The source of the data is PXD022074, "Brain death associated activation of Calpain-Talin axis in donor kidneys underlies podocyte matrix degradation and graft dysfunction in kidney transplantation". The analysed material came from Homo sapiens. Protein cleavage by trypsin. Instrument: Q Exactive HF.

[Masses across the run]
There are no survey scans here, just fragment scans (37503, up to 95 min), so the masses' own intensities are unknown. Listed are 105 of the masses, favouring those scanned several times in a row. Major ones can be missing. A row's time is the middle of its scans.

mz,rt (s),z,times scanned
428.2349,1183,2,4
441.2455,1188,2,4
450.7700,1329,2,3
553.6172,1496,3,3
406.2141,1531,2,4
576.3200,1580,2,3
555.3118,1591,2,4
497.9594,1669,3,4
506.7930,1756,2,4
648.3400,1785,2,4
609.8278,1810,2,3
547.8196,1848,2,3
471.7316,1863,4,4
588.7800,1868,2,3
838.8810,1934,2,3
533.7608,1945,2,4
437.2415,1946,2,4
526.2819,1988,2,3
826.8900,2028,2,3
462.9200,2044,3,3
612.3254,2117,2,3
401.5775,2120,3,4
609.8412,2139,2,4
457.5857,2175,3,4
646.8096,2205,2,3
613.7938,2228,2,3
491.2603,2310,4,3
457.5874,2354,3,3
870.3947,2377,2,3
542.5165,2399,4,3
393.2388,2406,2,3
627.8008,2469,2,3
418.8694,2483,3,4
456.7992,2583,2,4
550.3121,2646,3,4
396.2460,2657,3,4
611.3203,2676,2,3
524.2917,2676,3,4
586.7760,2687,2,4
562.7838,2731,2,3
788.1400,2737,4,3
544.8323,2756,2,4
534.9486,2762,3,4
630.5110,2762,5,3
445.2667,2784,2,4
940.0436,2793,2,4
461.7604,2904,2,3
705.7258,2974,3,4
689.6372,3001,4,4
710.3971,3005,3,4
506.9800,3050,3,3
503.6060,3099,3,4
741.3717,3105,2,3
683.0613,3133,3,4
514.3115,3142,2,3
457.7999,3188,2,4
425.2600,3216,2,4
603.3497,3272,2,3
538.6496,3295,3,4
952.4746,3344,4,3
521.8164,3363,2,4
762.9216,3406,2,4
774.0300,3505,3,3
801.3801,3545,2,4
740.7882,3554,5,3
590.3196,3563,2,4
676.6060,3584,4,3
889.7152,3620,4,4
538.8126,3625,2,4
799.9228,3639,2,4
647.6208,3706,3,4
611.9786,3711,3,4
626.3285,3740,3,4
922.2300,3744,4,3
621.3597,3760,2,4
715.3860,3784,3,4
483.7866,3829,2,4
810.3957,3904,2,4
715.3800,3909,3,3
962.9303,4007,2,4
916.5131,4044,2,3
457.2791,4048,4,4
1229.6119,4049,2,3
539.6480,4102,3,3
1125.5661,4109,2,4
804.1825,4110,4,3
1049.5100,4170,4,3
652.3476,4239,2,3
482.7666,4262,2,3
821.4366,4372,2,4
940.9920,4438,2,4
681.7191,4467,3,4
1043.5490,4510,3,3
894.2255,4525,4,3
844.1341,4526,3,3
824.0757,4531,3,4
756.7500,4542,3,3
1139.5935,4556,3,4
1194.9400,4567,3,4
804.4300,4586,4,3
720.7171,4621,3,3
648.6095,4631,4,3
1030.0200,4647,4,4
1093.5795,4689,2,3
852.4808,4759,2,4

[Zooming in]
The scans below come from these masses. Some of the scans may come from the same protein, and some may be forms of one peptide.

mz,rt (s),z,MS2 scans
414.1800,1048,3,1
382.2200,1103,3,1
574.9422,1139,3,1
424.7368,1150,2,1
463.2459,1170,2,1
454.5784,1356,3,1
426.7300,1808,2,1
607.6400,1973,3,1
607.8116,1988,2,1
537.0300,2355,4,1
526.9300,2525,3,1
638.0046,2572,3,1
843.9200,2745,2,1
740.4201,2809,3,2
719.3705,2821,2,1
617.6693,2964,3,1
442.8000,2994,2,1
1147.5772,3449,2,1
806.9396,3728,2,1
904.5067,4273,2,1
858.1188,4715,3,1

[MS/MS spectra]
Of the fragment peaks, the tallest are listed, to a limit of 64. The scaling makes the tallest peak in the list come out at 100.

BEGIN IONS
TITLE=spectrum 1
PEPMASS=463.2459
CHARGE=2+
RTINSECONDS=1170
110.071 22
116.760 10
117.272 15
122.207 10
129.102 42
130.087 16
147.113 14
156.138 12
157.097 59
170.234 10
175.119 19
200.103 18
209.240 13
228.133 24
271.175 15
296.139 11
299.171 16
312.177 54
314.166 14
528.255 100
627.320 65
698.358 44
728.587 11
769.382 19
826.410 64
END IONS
Putative peptide: VGAAVSEHR, probability 0.99
Source protein: Arylsulfatase D (ARSD, P51689)
Fragment ions: 110.071 [immonium H] | 129.102 [a_2] | 157.097 [b_2] | 175.119 [y_1] | 200.103 [GAA internal] | 228.133 [b_3] | 271.175 [a_4] | 299.171 [b_4] | 312.177 [y_2] | 314.166 [y_5^2] | 528.255 [y_4] | 627.320 [y_5] | 698.358 [y_6] | 769.382 [y_7] | 826.410 [y_8]

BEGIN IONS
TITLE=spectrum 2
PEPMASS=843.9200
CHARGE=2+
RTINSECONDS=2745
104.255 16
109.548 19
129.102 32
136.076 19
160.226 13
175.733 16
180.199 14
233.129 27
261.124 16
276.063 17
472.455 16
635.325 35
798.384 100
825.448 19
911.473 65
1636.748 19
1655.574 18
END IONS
Putative peptide: VGDDPYKLYAFNQR isolated at M+1, probability 0.60
Source protein: Polypeptide N-acetylgalactosaminyltransferase 14 (GALNT14, Q96FL9), if the peptide is right
Fragment ions: 129.102 [a_2] | 136.076 [immonium Y] | 233.129 [PY-CO internal] | 261.124 [PY internal] | 635.325 [y_5] | 798.384 [y_6] | 911.473 [y_7]

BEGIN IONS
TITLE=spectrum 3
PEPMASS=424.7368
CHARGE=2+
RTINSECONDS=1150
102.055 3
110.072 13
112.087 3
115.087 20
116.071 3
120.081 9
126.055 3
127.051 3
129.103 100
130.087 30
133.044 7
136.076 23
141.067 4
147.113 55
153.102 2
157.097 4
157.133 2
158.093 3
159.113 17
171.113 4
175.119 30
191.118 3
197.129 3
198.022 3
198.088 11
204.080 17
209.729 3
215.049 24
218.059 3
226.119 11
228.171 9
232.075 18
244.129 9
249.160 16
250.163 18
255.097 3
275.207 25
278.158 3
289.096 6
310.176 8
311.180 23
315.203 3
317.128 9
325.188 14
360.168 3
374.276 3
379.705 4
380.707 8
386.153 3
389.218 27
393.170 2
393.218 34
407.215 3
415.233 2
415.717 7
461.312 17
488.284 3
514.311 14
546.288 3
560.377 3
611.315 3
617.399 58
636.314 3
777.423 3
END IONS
Putative peptide: AC(cam)GVSVKK, probability 0.99
Source protein: All-trans-retinol 13,14-reductase (RETSAT, Q6NUM9)
Fragment ions: 129.103 [y_1-H2O] | 130.087 [y_1-NH3] | 133.044 [immonium C(cam)] | 147.113 [y_1] | 204.080 [a_2] | 226.119 [GVS-H2O internal] | 232.075 [b_2] | 244.129 [GVS internal] | 275.207 [y_2] | 289.096 [b_3] | 315.203 [SVK internal] | 317.128 [C(cam)GV internal] | 374.276 [y_3] | 380.707 [y_7-NH3^2] | 389.218 [y_7^2] | 461.312 [y_4] | 560.377 [y_5] | 617.399 [y_6] | 777.423 [y_7]

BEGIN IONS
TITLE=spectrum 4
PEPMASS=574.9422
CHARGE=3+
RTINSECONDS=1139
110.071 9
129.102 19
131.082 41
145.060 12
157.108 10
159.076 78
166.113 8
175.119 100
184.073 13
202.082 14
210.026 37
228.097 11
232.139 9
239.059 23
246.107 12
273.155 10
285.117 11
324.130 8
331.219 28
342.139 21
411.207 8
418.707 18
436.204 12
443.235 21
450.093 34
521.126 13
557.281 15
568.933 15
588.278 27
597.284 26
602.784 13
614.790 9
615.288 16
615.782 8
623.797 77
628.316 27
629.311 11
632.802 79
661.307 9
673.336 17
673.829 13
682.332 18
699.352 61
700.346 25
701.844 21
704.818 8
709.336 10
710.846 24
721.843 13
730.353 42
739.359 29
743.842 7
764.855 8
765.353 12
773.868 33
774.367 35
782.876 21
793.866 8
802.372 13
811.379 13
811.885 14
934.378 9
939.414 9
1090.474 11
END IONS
Putative peptide: TGSGGVASSSESNRDRR, probability 0.99
Source protein: Splicing factor 3A subunit 2 (SF3A2, Q15428)
Fragment ions: 131.082 [a_2] | 145.060 [GS internal] | 157.108 [y_1-H2O] | 159.076 [b_2] | 166.113 [y_2^2] | 175.119 [y_1] | 184.073 [SN-H2O internal] | 202.082 [SN internal] | 228.097 [b_3-H2O] | 246.107 [b_3] | 285.117 [b_4-H2O] | 331.219 [y_2] | 342.139 [b_5-H2O] | 568.933 [parent-H2O^3] | 588.278 [y_10-H2O^2] | 597.284 [y_10^2] | 623.797 [y_11-H2O^2] | 632.802 [y_11^2] | 673.336 [y_12-H2O^2] | 673.829 [y_12-NH3^2] | 682.332 [y_12^2] | 701.844 [y_13-H2O^2] | 710.846 [y_13^2] | 730.353 [y_14-H2O^2] | 739.359 [y_14^2] | 773.868 [y_15-H2O^2] | 774.367 [y_15-NH3^2] | 782.876 [y_15^2] | 802.372 [y_16-H2O^2] | 811.379 [y_16^2] | 811.885 [y_16^2 M+1]

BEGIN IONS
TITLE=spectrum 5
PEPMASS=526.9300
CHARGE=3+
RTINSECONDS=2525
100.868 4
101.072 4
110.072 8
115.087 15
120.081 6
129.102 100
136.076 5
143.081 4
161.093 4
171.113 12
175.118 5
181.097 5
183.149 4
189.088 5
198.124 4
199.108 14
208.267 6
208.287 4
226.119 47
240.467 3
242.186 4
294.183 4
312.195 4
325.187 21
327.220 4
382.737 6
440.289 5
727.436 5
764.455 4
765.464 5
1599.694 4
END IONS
Putative peptide: no peptide assigned

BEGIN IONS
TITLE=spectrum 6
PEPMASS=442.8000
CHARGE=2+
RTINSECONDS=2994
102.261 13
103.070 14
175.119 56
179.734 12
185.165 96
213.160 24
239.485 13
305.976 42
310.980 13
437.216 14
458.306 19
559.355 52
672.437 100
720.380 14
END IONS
Putative peptide: VLLTVLAR, probability 0.99
Source protein: Na(+)/H(+) exchange regulatory cofactor NHE-RF4 (NHERF4, Q86UT5)
Fragment ions: 175.119 [y_1] | 185.165 [a_2] | 213.160 [b_2] | 458.306 [y_4] | 559.355 [y_5] | 672.437 [y_6]

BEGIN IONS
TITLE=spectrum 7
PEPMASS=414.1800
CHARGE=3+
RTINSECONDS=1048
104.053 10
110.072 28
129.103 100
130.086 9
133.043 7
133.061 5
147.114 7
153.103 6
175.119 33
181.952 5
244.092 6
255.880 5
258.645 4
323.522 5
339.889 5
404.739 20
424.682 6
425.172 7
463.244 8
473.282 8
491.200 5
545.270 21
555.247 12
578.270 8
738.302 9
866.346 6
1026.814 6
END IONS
Putative peptide: MKDQC(cam)DKC(cam)R, probability 0.99
Source protein: Clusterin (CLU, P10909)
Fragment ions: 104.053 [immonium M] | 133.043 [immonium C(cam)] | 175.119 [y_1] | 424.682 [y_6-H2O^2] | 425.172 [y_6-NH3^2] | 463.244 [y_3] | 491.200 [y_7^2] | 555.247 [y_8^2] | 578.270 [y_4] | 738.302 [y_5] | 866.346 [y_6]

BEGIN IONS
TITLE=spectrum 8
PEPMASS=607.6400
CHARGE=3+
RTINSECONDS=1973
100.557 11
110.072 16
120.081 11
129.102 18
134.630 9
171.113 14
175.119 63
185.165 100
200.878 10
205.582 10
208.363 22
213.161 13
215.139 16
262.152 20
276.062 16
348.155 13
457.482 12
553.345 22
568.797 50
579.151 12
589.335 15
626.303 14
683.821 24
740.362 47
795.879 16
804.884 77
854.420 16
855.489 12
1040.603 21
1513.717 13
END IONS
Putative peptide: LVEIDN(deam)GKQREFESR, probability 0.99
Source protein: Prelamin-A/C (LMNA, P02545)
Fragment ions: 120.081 [immonium F] | 175.119 [y_1] | 185.165 [a_2] | 213.161 [b_2] | 262.152 [y_2] | 568.797 [y_9^2] | 626.303 [y_10^2] | 683.821 [y_11^2] | 740.362 [y_12^2] | 795.879 [y_13-H2O^2] | 804.884 [y_13^2] | 854.420 [y_14^2]

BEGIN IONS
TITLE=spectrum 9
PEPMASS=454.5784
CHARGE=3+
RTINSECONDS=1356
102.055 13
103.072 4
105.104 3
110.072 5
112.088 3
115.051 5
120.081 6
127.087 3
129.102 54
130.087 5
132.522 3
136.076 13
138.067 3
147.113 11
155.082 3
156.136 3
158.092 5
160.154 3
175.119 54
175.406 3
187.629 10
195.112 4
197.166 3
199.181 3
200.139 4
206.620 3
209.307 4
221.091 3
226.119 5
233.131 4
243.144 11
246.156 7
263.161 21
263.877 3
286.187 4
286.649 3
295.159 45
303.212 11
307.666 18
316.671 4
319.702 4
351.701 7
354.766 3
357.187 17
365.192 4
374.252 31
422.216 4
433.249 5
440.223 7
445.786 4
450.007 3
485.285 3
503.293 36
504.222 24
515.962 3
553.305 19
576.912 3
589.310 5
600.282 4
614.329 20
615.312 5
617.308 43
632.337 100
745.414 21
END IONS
Putative peptide: GGNKM(ox)IIEEAKR, probability 0.98
Source protein: T-complex protein 1 subunit epsilon (CCT5, P48643)
Fragment ions: 102.055 [immonium E] | 112.088 [immonium R-NH3] | 115.051 [b_2] | 158.092 [y_1-NH3] | 175.119 [y_1] | 187.629 [y_3^2] | 200.139 [AK internal] | 243.144 [y_4-H2O^2] | 286.187 [y_2-NH3] | 303.212 [y_2] | 307.666 [y_5-H2O^2] | 316.671 [y_5^2] | 357.187 [b_4] | 374.252 [y_3] | 433.249 [parent-CH4SO^3] | 440.223 [b_5-CH4SO] | 485.285 [y_4-H2O] | 503.293 [y_4] | 504.222 [b_5] | 553.305 [b_6-CH4SO] | 589.310 [a_6] | 600.282 [b_6-NH3] | 614.329 [y_5-H2O] | 615.312 [y_5-NH3] | 617.308 [b_6] | 632.337 [y_5] | 745.414 [y_6]

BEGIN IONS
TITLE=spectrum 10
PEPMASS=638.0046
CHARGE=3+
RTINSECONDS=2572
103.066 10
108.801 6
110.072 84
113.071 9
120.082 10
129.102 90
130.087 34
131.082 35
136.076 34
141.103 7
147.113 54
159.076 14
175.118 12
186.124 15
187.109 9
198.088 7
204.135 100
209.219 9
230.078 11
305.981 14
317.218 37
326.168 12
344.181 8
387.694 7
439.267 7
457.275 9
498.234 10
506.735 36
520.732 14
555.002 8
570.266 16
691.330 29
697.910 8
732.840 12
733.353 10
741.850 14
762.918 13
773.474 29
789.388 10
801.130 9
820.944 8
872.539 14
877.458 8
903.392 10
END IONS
Putative peptide: GTNDMKQQHVIETLIGK, probability 0.99
Source protein: T-complex protein 1 subunit epsilon (CCT5, P48643)
Fragment ions: 110.072 [immonium H] | 129.102 [y_1-H2O] | 130.087 [y_1-NH3] | 131.082 [a_2] | 147.113 [y_1] | 159.076 [b_2] | 186.124 [y_2-H2O] | 187.109 [y_2-NH3] | 204.135 [y_2] | 230.078 [ND internal] | 317.218 [y_3] | 326.168 [IET-H2O internal] | 344.181 [IET internal] | 520.732 [b_9^2] | 570.266 [b_10^2] | 691.330 [b_12^2] | 732.840 [b_13-H2O^2] | 741.850 [b_13^2] | 762.918 [y_13^2] | 773.474 [y_7] | 789.388 [b_14-H2O^2] | 872.539 [y_8] | 877.458 [y_15^2] | 903.392 [b_8]

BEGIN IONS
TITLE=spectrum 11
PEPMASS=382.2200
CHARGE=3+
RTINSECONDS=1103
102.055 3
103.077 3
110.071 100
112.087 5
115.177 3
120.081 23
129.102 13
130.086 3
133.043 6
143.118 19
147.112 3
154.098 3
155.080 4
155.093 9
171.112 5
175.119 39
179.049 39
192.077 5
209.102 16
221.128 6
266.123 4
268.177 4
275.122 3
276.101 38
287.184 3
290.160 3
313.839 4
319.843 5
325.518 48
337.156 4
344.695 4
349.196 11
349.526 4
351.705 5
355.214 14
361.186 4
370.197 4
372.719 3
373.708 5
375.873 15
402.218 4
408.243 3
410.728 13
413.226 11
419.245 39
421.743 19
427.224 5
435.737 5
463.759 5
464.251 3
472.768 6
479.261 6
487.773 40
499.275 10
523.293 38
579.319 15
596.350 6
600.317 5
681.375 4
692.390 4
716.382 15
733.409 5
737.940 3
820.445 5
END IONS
Putative peptide: VAHQLHQRR, probability 0.98
Source protein: Sushi domain-containing protein 2 (SUSD2, Q9UGT4)
Fragment ions: 110.071 [immonium H] | 112.087 [immonium R-NH3] | 143.118 [a_2] | 171.112 [b_2] | 175.119 [y_1] | 209.102 [AH internal] | 266.123 [HQ internal] | 290.160 [b_3-H2O] | 325.518 [y_7^3] | 349.196 [y_8^3] | 355.214 [y_5^2] | 410.728 [y_6-NH3^2] | 419.245 [y_6^2] | 479.261 [y_7-NH3^2] | 487.773 [y_7^2] | 523.293 [y_8^2] | 692.390 [y_5-NH3] | 820.445 [y_6-NH3]

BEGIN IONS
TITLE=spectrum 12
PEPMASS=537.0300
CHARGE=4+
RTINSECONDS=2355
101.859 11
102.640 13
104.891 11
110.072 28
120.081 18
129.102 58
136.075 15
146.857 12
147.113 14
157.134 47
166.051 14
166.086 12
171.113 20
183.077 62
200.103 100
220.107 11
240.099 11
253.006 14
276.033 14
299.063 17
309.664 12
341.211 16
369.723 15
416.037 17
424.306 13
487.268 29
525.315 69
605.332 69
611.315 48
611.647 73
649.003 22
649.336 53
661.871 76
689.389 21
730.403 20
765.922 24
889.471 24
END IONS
Putative peptide: AQLGEDAHLC(cam)PTLGPGVRPR isolated at M+1, probability 0.90
Source protein: Na(+)/H(+) exchange regulatory cofactor NHE-RF4 (NHERF4, Q86UT5)
Fragment ions: 110.072 [immonium H] | 171.113 [LG internal] | 183.077 [b_2-NH3] | 200.103 [b_2] | 341.211 [y_6^2] | 369.723 [y_7^2] | 487.268 [y_13^3] | 525.315 [y_10^2] | 605.332 [y_11^2] | 611.315 [y_17^3] | 611.647 [y_17^3 M+1] | 649.003 [y_18^3] | 649.336 [y_18^3 M+1] | 661.871 [y_12^2] | 730.403 [y_13^2] | 765.922 [y_14^2]

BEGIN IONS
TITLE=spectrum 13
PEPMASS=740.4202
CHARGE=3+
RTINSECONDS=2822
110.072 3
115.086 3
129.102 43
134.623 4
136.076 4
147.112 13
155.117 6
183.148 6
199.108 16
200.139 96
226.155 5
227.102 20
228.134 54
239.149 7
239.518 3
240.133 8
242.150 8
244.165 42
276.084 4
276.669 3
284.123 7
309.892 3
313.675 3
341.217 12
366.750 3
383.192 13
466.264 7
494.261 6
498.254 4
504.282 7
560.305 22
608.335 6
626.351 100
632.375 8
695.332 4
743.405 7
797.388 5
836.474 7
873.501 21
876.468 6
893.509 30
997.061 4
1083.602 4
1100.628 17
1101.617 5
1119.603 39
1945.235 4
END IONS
Putative peptide: NIIQKFEKVPEGPIPPSTPK, probability 0.90
Source protein: Beta-galactosidase (GLB1, P16278)
Fragment ions: 129.102 [y_1-H2O] | 147.112 [y_1] | 199.108 [TP internal] | 200.139 [a_2] | 226.155 [y_2-H2O] | 227.102 [PE internal] | 228.134 [b_2] | 242.150 [IQ internal] | 244.165 [y_2] | 284.123 [PEG internal] | 313.675 [y_6^2] | 341.217 [b_3] | 383.192 [VPEG internal] | 494.261 [PEGPI internal] | 504.282 [FEKV internal] | 560.305 [y_11^2] | 608.335 [y_6-H2O] | 626.351 [y_6] | 893.509 [y_9] | 1119.603 [y_11]

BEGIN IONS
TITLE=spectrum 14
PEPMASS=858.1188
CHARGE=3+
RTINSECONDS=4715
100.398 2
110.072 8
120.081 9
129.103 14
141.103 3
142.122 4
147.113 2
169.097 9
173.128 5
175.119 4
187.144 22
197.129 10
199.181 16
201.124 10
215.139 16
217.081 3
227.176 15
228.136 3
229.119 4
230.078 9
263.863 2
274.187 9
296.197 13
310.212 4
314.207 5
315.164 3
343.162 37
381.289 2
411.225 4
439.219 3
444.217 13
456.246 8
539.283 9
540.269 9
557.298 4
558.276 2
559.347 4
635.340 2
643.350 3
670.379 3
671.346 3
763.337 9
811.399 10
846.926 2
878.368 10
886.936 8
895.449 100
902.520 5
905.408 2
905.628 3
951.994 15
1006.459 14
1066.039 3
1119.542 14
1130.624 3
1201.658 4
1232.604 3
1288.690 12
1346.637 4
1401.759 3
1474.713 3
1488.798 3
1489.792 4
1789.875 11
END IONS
Putative peptide: ITLNDLIPAFQNLLKDC(cam)EAEVR, probability 0.99
Source protein: Serine/threonine-protein phosphatase 2A 65 kDa regulatory subunit A beta isoform (PPP2R1B, P30154)
Fragment ions: 120.081 [immonium F] | 141.103 [PA-CO internal] | 169.097 [PA internal] | 175.119 [y_1] | 187.144 [a_2] | 197.129 [b_2-H2O] | 201.124 [DL-CO internal] | 215.139 [b_2] | 228.136 [LN internal] | 229.119 [DL internal] | 230.078 [ND internal] | 274.187 [y_2] | 310.212 [b_3-H2O] | 343.162 [LND internal] | 456.246 [LNDL internal] | 539.283 [b_5-H2O] | 540.269 [b_5-NH3] | 557.298 [b_5] | 670.379 [b_6] | 671.346 [PAFQNL internal] | 763.337 [y_6] | 811.399 [y_13^2] | 846.926 [y_14^2] | 878.368 [y_7] | 886.936 [y_15-NH3^2] | 895.449 [y_15^2] | 951.994 [y_16^2] | 1006.459 [y_8] | 1066.039 [y_18^2] | 1119.542 [y_9] | 1474.713 [y_12] | 1789.875 [y_15]
Apparently also in the isolation window: ILSISADIETIGEILK/2 at m/z 858.00, with 147.113 [y_1] | 227.176 [b_2] | 314.207 [b_3] | 559.347 [y_5] | 902.520 [y_8] | 1130.624 [y_10] | 1201.658 [y_11] | 1288.690 [y_12]

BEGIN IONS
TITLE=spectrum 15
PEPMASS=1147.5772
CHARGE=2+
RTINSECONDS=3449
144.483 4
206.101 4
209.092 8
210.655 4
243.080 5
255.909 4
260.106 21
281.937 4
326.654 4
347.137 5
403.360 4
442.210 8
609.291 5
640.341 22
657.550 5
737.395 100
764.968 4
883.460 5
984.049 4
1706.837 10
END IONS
Putative peptide: MQSLQPVVSC(cam)GWLAPPPNGQK, probability 0.90
Source protein: Sushi domain-containing protein 2 (SUSD2, Q9UGT4)
Fragment ions: 243.080 [b_2-NH3] | 260.106 [b_2] | 347.137 [b_3] | 442.210 [b_4-H2O] | 640.341 [y_6] | 737.395 [y_7] | 883.460 [b_8]

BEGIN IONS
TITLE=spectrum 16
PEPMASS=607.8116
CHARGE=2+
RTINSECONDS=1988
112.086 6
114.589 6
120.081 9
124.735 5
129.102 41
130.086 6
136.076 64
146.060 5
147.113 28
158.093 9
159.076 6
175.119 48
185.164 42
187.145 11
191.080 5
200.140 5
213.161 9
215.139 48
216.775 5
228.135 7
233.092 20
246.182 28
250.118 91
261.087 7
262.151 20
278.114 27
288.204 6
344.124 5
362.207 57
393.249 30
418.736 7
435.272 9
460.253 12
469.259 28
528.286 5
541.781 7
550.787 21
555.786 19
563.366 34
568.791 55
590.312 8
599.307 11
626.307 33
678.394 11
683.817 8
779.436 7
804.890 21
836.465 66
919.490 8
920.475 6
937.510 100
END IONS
Putative peptide: NYTGTDKFLR, probability 0.99
Source protein: Serine/threonine-protein phosphatase 4 regulatory subunit 2 (PPP4R2, Q9NY27)
Fragment ions: 112.086 [immonium R-NH3] | 120.081 [immonium F] | 136.076 [immonium Y] | 158.093 [y_1-NH3] | 159.076 [TG internal] | 175.119 [y_1] | 250.118 [a_2] | 261.087 [b_2-NH3] | 278.114 [b_2] | 288.204 [y_2] | 418.736 [y_7^2] | 435.272 [y_3] | 460.253 [y_8-H2O^2] | 469.259 [y_8^2] | 541.781 [y_9-H2O^2] | 550.787 [y_9^2] | 563.366 [y_4] | 678.394 [y_5] | 779.436 [y_6] | 836.465 [y_7] | 919.490 [y_8-H2O] | 920.475 [y_8-NH3] | 937.510 [y_8]

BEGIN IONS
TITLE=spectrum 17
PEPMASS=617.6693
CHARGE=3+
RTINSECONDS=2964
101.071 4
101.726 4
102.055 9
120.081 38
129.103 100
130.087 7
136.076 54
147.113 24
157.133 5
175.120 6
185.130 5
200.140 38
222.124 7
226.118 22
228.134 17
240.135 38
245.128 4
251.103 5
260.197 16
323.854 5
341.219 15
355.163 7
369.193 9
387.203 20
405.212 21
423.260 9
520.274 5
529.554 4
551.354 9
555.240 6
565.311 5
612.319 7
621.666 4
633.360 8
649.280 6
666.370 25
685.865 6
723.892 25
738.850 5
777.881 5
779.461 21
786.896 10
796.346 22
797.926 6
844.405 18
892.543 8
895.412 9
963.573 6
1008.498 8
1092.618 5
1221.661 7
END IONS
Putative peptide: EKFPQEEAIIDKYIK, probability 0.99
Source protein: All-trans-retinol 13,14-reductase (RETSAT, Q6NUM9)
Fragment ions: 101.071 [immonium Q] | 102.055 [a_1] | 120.081 [immonium F] | 129.103 [y_1-H2O] | 130.087 [y_1-NH3] | 136.076 [immonium Y] | 147.113 [y_1] | 226.118 [PQ internal] | 240.135 [b_2-H2O] | 245.128 [FP internal] | 260.197 [y_2] | 387.203 [b_3-H2O] | 405.212 [b_3] | 423.260 [y_3] | 520.274 [IDKY internal] | 551.354 [y_4] | 555.240 [PQEEA internal] | 612.319 [b_5-H2O] | 666.370 [y_5] | 723.892 [y_12^2] | 779.461 [y_6] | 892.543 [y_7] | 963.573 [y_8] | 1092.618 [y_9] | 1221.661 [y_10]
Apparently also in the isolation window: NILVFGEDGSGK/2 at m/z 618.32, with 228.134 [b_2] | 341.219 [b_3] | 796.346 [y_8] | 895.412 [y_9] | 1008.498 [y_10]

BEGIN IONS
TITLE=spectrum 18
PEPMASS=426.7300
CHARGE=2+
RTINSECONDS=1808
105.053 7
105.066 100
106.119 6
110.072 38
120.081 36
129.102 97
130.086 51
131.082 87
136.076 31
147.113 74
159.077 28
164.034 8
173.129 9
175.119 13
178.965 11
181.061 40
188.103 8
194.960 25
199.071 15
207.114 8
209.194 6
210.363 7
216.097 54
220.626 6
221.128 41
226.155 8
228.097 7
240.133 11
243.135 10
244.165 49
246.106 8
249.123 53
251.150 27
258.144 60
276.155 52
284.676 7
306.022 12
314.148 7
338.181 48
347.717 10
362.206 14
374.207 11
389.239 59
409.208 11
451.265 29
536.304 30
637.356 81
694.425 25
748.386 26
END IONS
Putative peptide: SQTFLEK, probability 0.90
Source protein: Torsin-1A-interacting protein 1 (TOR1AIP1, Q5JTV8)
Fragment ions: 120.081 [immonium F] | 129.102 [y_1-H2O] | 130.086 [y_1-NH3] | 147.113 [y_1] | 188.103 [a_2] | 199.071 [b_2-NH3] | 216.097 [b_2] | 258.144 [y_2-H2O] | 276.155 [y_2] | 362.206 [TFL internal] | 374.207 [y_6-H2O^2] | 389.239 [y_3] | 536.304 [y_4] | 637.356 [y_5] | 748.386 [y_6-NH3]

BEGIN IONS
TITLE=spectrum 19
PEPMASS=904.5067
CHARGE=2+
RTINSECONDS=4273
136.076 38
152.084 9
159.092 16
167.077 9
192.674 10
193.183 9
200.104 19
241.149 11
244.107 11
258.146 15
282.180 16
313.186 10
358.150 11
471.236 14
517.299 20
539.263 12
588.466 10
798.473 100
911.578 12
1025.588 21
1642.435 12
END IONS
Putative peptide: QAIGWNINIPALLQEK, probability 0.90
Source protein: WD repeat-containing protein 37 (WDR37, Q9Y2I8)
Fragment ions: 159.092 [immonium W] | 200.104 [b_2] | 244.107 [GW internal] | 258.146 [y_2-H2O] | 282.180 [IPA internal] | 313.186 [b_3] | 358.150 [GWN internal] | 471.236 [IGWN internal] | 517.299 [y_4] | 539.263 [b_5-NH3] | 798.473 [y_7] | 1025.588 [y_9]

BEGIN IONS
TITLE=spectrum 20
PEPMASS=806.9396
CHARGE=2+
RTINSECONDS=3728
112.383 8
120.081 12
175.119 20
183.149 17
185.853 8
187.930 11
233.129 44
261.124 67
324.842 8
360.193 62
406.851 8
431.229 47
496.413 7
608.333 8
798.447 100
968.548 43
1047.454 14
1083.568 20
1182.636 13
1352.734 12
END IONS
Putative peptide: (+26)-AYVAVDGIPQGVLER, probability 0.85
Source protein: Beta-galactosidase (GLB1, P16278)
Fragment ions: 175.119 [y_1] | 233.129 [a_2] | 261.124 [b_2] | 360.193 [b_3] | 431.229 [b_4] | 798.447 [y_7] | 968.548 [y_9] | 1083.568 [y_10] | 1182.636 [y_11] | 1352.734 [y_13]

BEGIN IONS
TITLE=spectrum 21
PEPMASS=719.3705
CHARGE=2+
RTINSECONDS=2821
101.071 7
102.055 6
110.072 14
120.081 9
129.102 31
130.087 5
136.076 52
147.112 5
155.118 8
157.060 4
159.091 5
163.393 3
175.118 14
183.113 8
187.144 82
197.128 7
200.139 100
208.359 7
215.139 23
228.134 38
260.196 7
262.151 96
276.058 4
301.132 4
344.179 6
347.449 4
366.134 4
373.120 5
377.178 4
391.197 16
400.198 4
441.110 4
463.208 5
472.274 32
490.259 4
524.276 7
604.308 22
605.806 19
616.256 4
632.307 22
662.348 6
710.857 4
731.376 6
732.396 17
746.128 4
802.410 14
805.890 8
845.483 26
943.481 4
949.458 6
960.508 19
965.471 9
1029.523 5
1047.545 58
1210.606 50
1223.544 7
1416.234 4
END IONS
Putative peptide: NLYSDLKNLDSR, probability 0.99
Source protein: All-trans-retinol 13,14-reductase (RETSAT, Q6NUM9)
Fragment ions: 136.076 [immonium Y] | 175.118 [y_1] | 200.139 [a_2] | 228.134 [b_2] | 262.151 [y_2] | 377.178 [y_3] | 391.197 [b_3] | 490.259 [y_4] | 524.276 [y_9^2] | 604.308 [y_5] | 605.806 [y_10^2] | 632.307 [b_11^2] | 662.348 [y_11^2] | 710.857 [parent-NH3^2] | 732.396 [y_6] | 845.483 [y_7] | 943.481 [y_8-NH3] | 960.508 [y_8] | 1029.523 [y_9-H2O] | 1047.545 [y_9] | 1210.606 [y_10]

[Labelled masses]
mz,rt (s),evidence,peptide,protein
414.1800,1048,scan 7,MKDQC(cam)DKC(cam)R,CLU
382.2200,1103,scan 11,VAHQLHQRR,SUSD2
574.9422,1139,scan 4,TGSGGVASSSESNRDRR,SF3A2
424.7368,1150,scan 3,AC(cam)GVSVKK,RETSAT
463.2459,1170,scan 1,VGAAVSEHR,ARSD
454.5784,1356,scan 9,GGNKM(ox)IIEEAKR,CCT5
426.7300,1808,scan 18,SQTFLEK,TOR1AIP1
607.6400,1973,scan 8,LVEIDN(deam)GKQREFESR,LMNA
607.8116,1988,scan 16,NYTGTDKFLR,PPP4R2
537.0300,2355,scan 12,AQLGEDAHLC(cam)PTLGPGVRPR isolated at M+1,NHERF4
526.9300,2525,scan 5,unlabelled,-
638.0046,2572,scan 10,GTNDMKQQHVIETLIGK,CCT5
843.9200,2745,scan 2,VGDDPYKLYAFNQR isolated at M+1 (uncertain),"GALNT14, if the peptide is right"
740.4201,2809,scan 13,NIIQKFEKVPEGPIPPSTPK,GLB1
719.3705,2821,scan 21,NLYSDLKNLDSR,RETSAT
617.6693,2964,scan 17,EKFPQEEAIIDKYIK,RETSAT
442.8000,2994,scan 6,VLLTVLAR,NHERF4
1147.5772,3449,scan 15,MQSLQPVVSC(cam)GWLAPPPNGQK,SUSD2
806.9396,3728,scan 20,(+26)-AYVAVDGIPQGVLER,GLB1
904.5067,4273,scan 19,QAIGWNINIPALLQEK,WDR37
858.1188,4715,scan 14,ITLNDLIPAFQNLLKDC(cam)EAEVR,PPP2R1B

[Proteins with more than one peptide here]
- Scans 3, 17 and 21: 3 peptides of All-trans-retinol 13,14-reductase (RETSAT, Q6NUM9). These scans cover residues 182-196, 331-338 and 591-602 of its 610 residues.
- Scans 6 and 12: 2 peptides of Na(+)/H(+) exchange regulatory cofactor NHE-RF4 (NHERF4, Q86UT5). These scans cover residues 188-195 and 203-222 of its 571 residues.
- Scans 9 and 10: 2 peptides of T-complex protein 1 subunit epsilon (CCT5, P48643). These scans cover residues 389-400 and 497-513 of its 541 residues.
- Scans 11 and 15: 2 peptides of Sushi domain-containing protein 2 (SUSD2, Q9UGT4). These scans cover residues 707-736 of its 822 residues.
- Scans 13 and 20: 2 peptides of Beta-galactosidase (GLB1, P16278). These scans cover residues 352-371 and 443-457 of its 677 residues.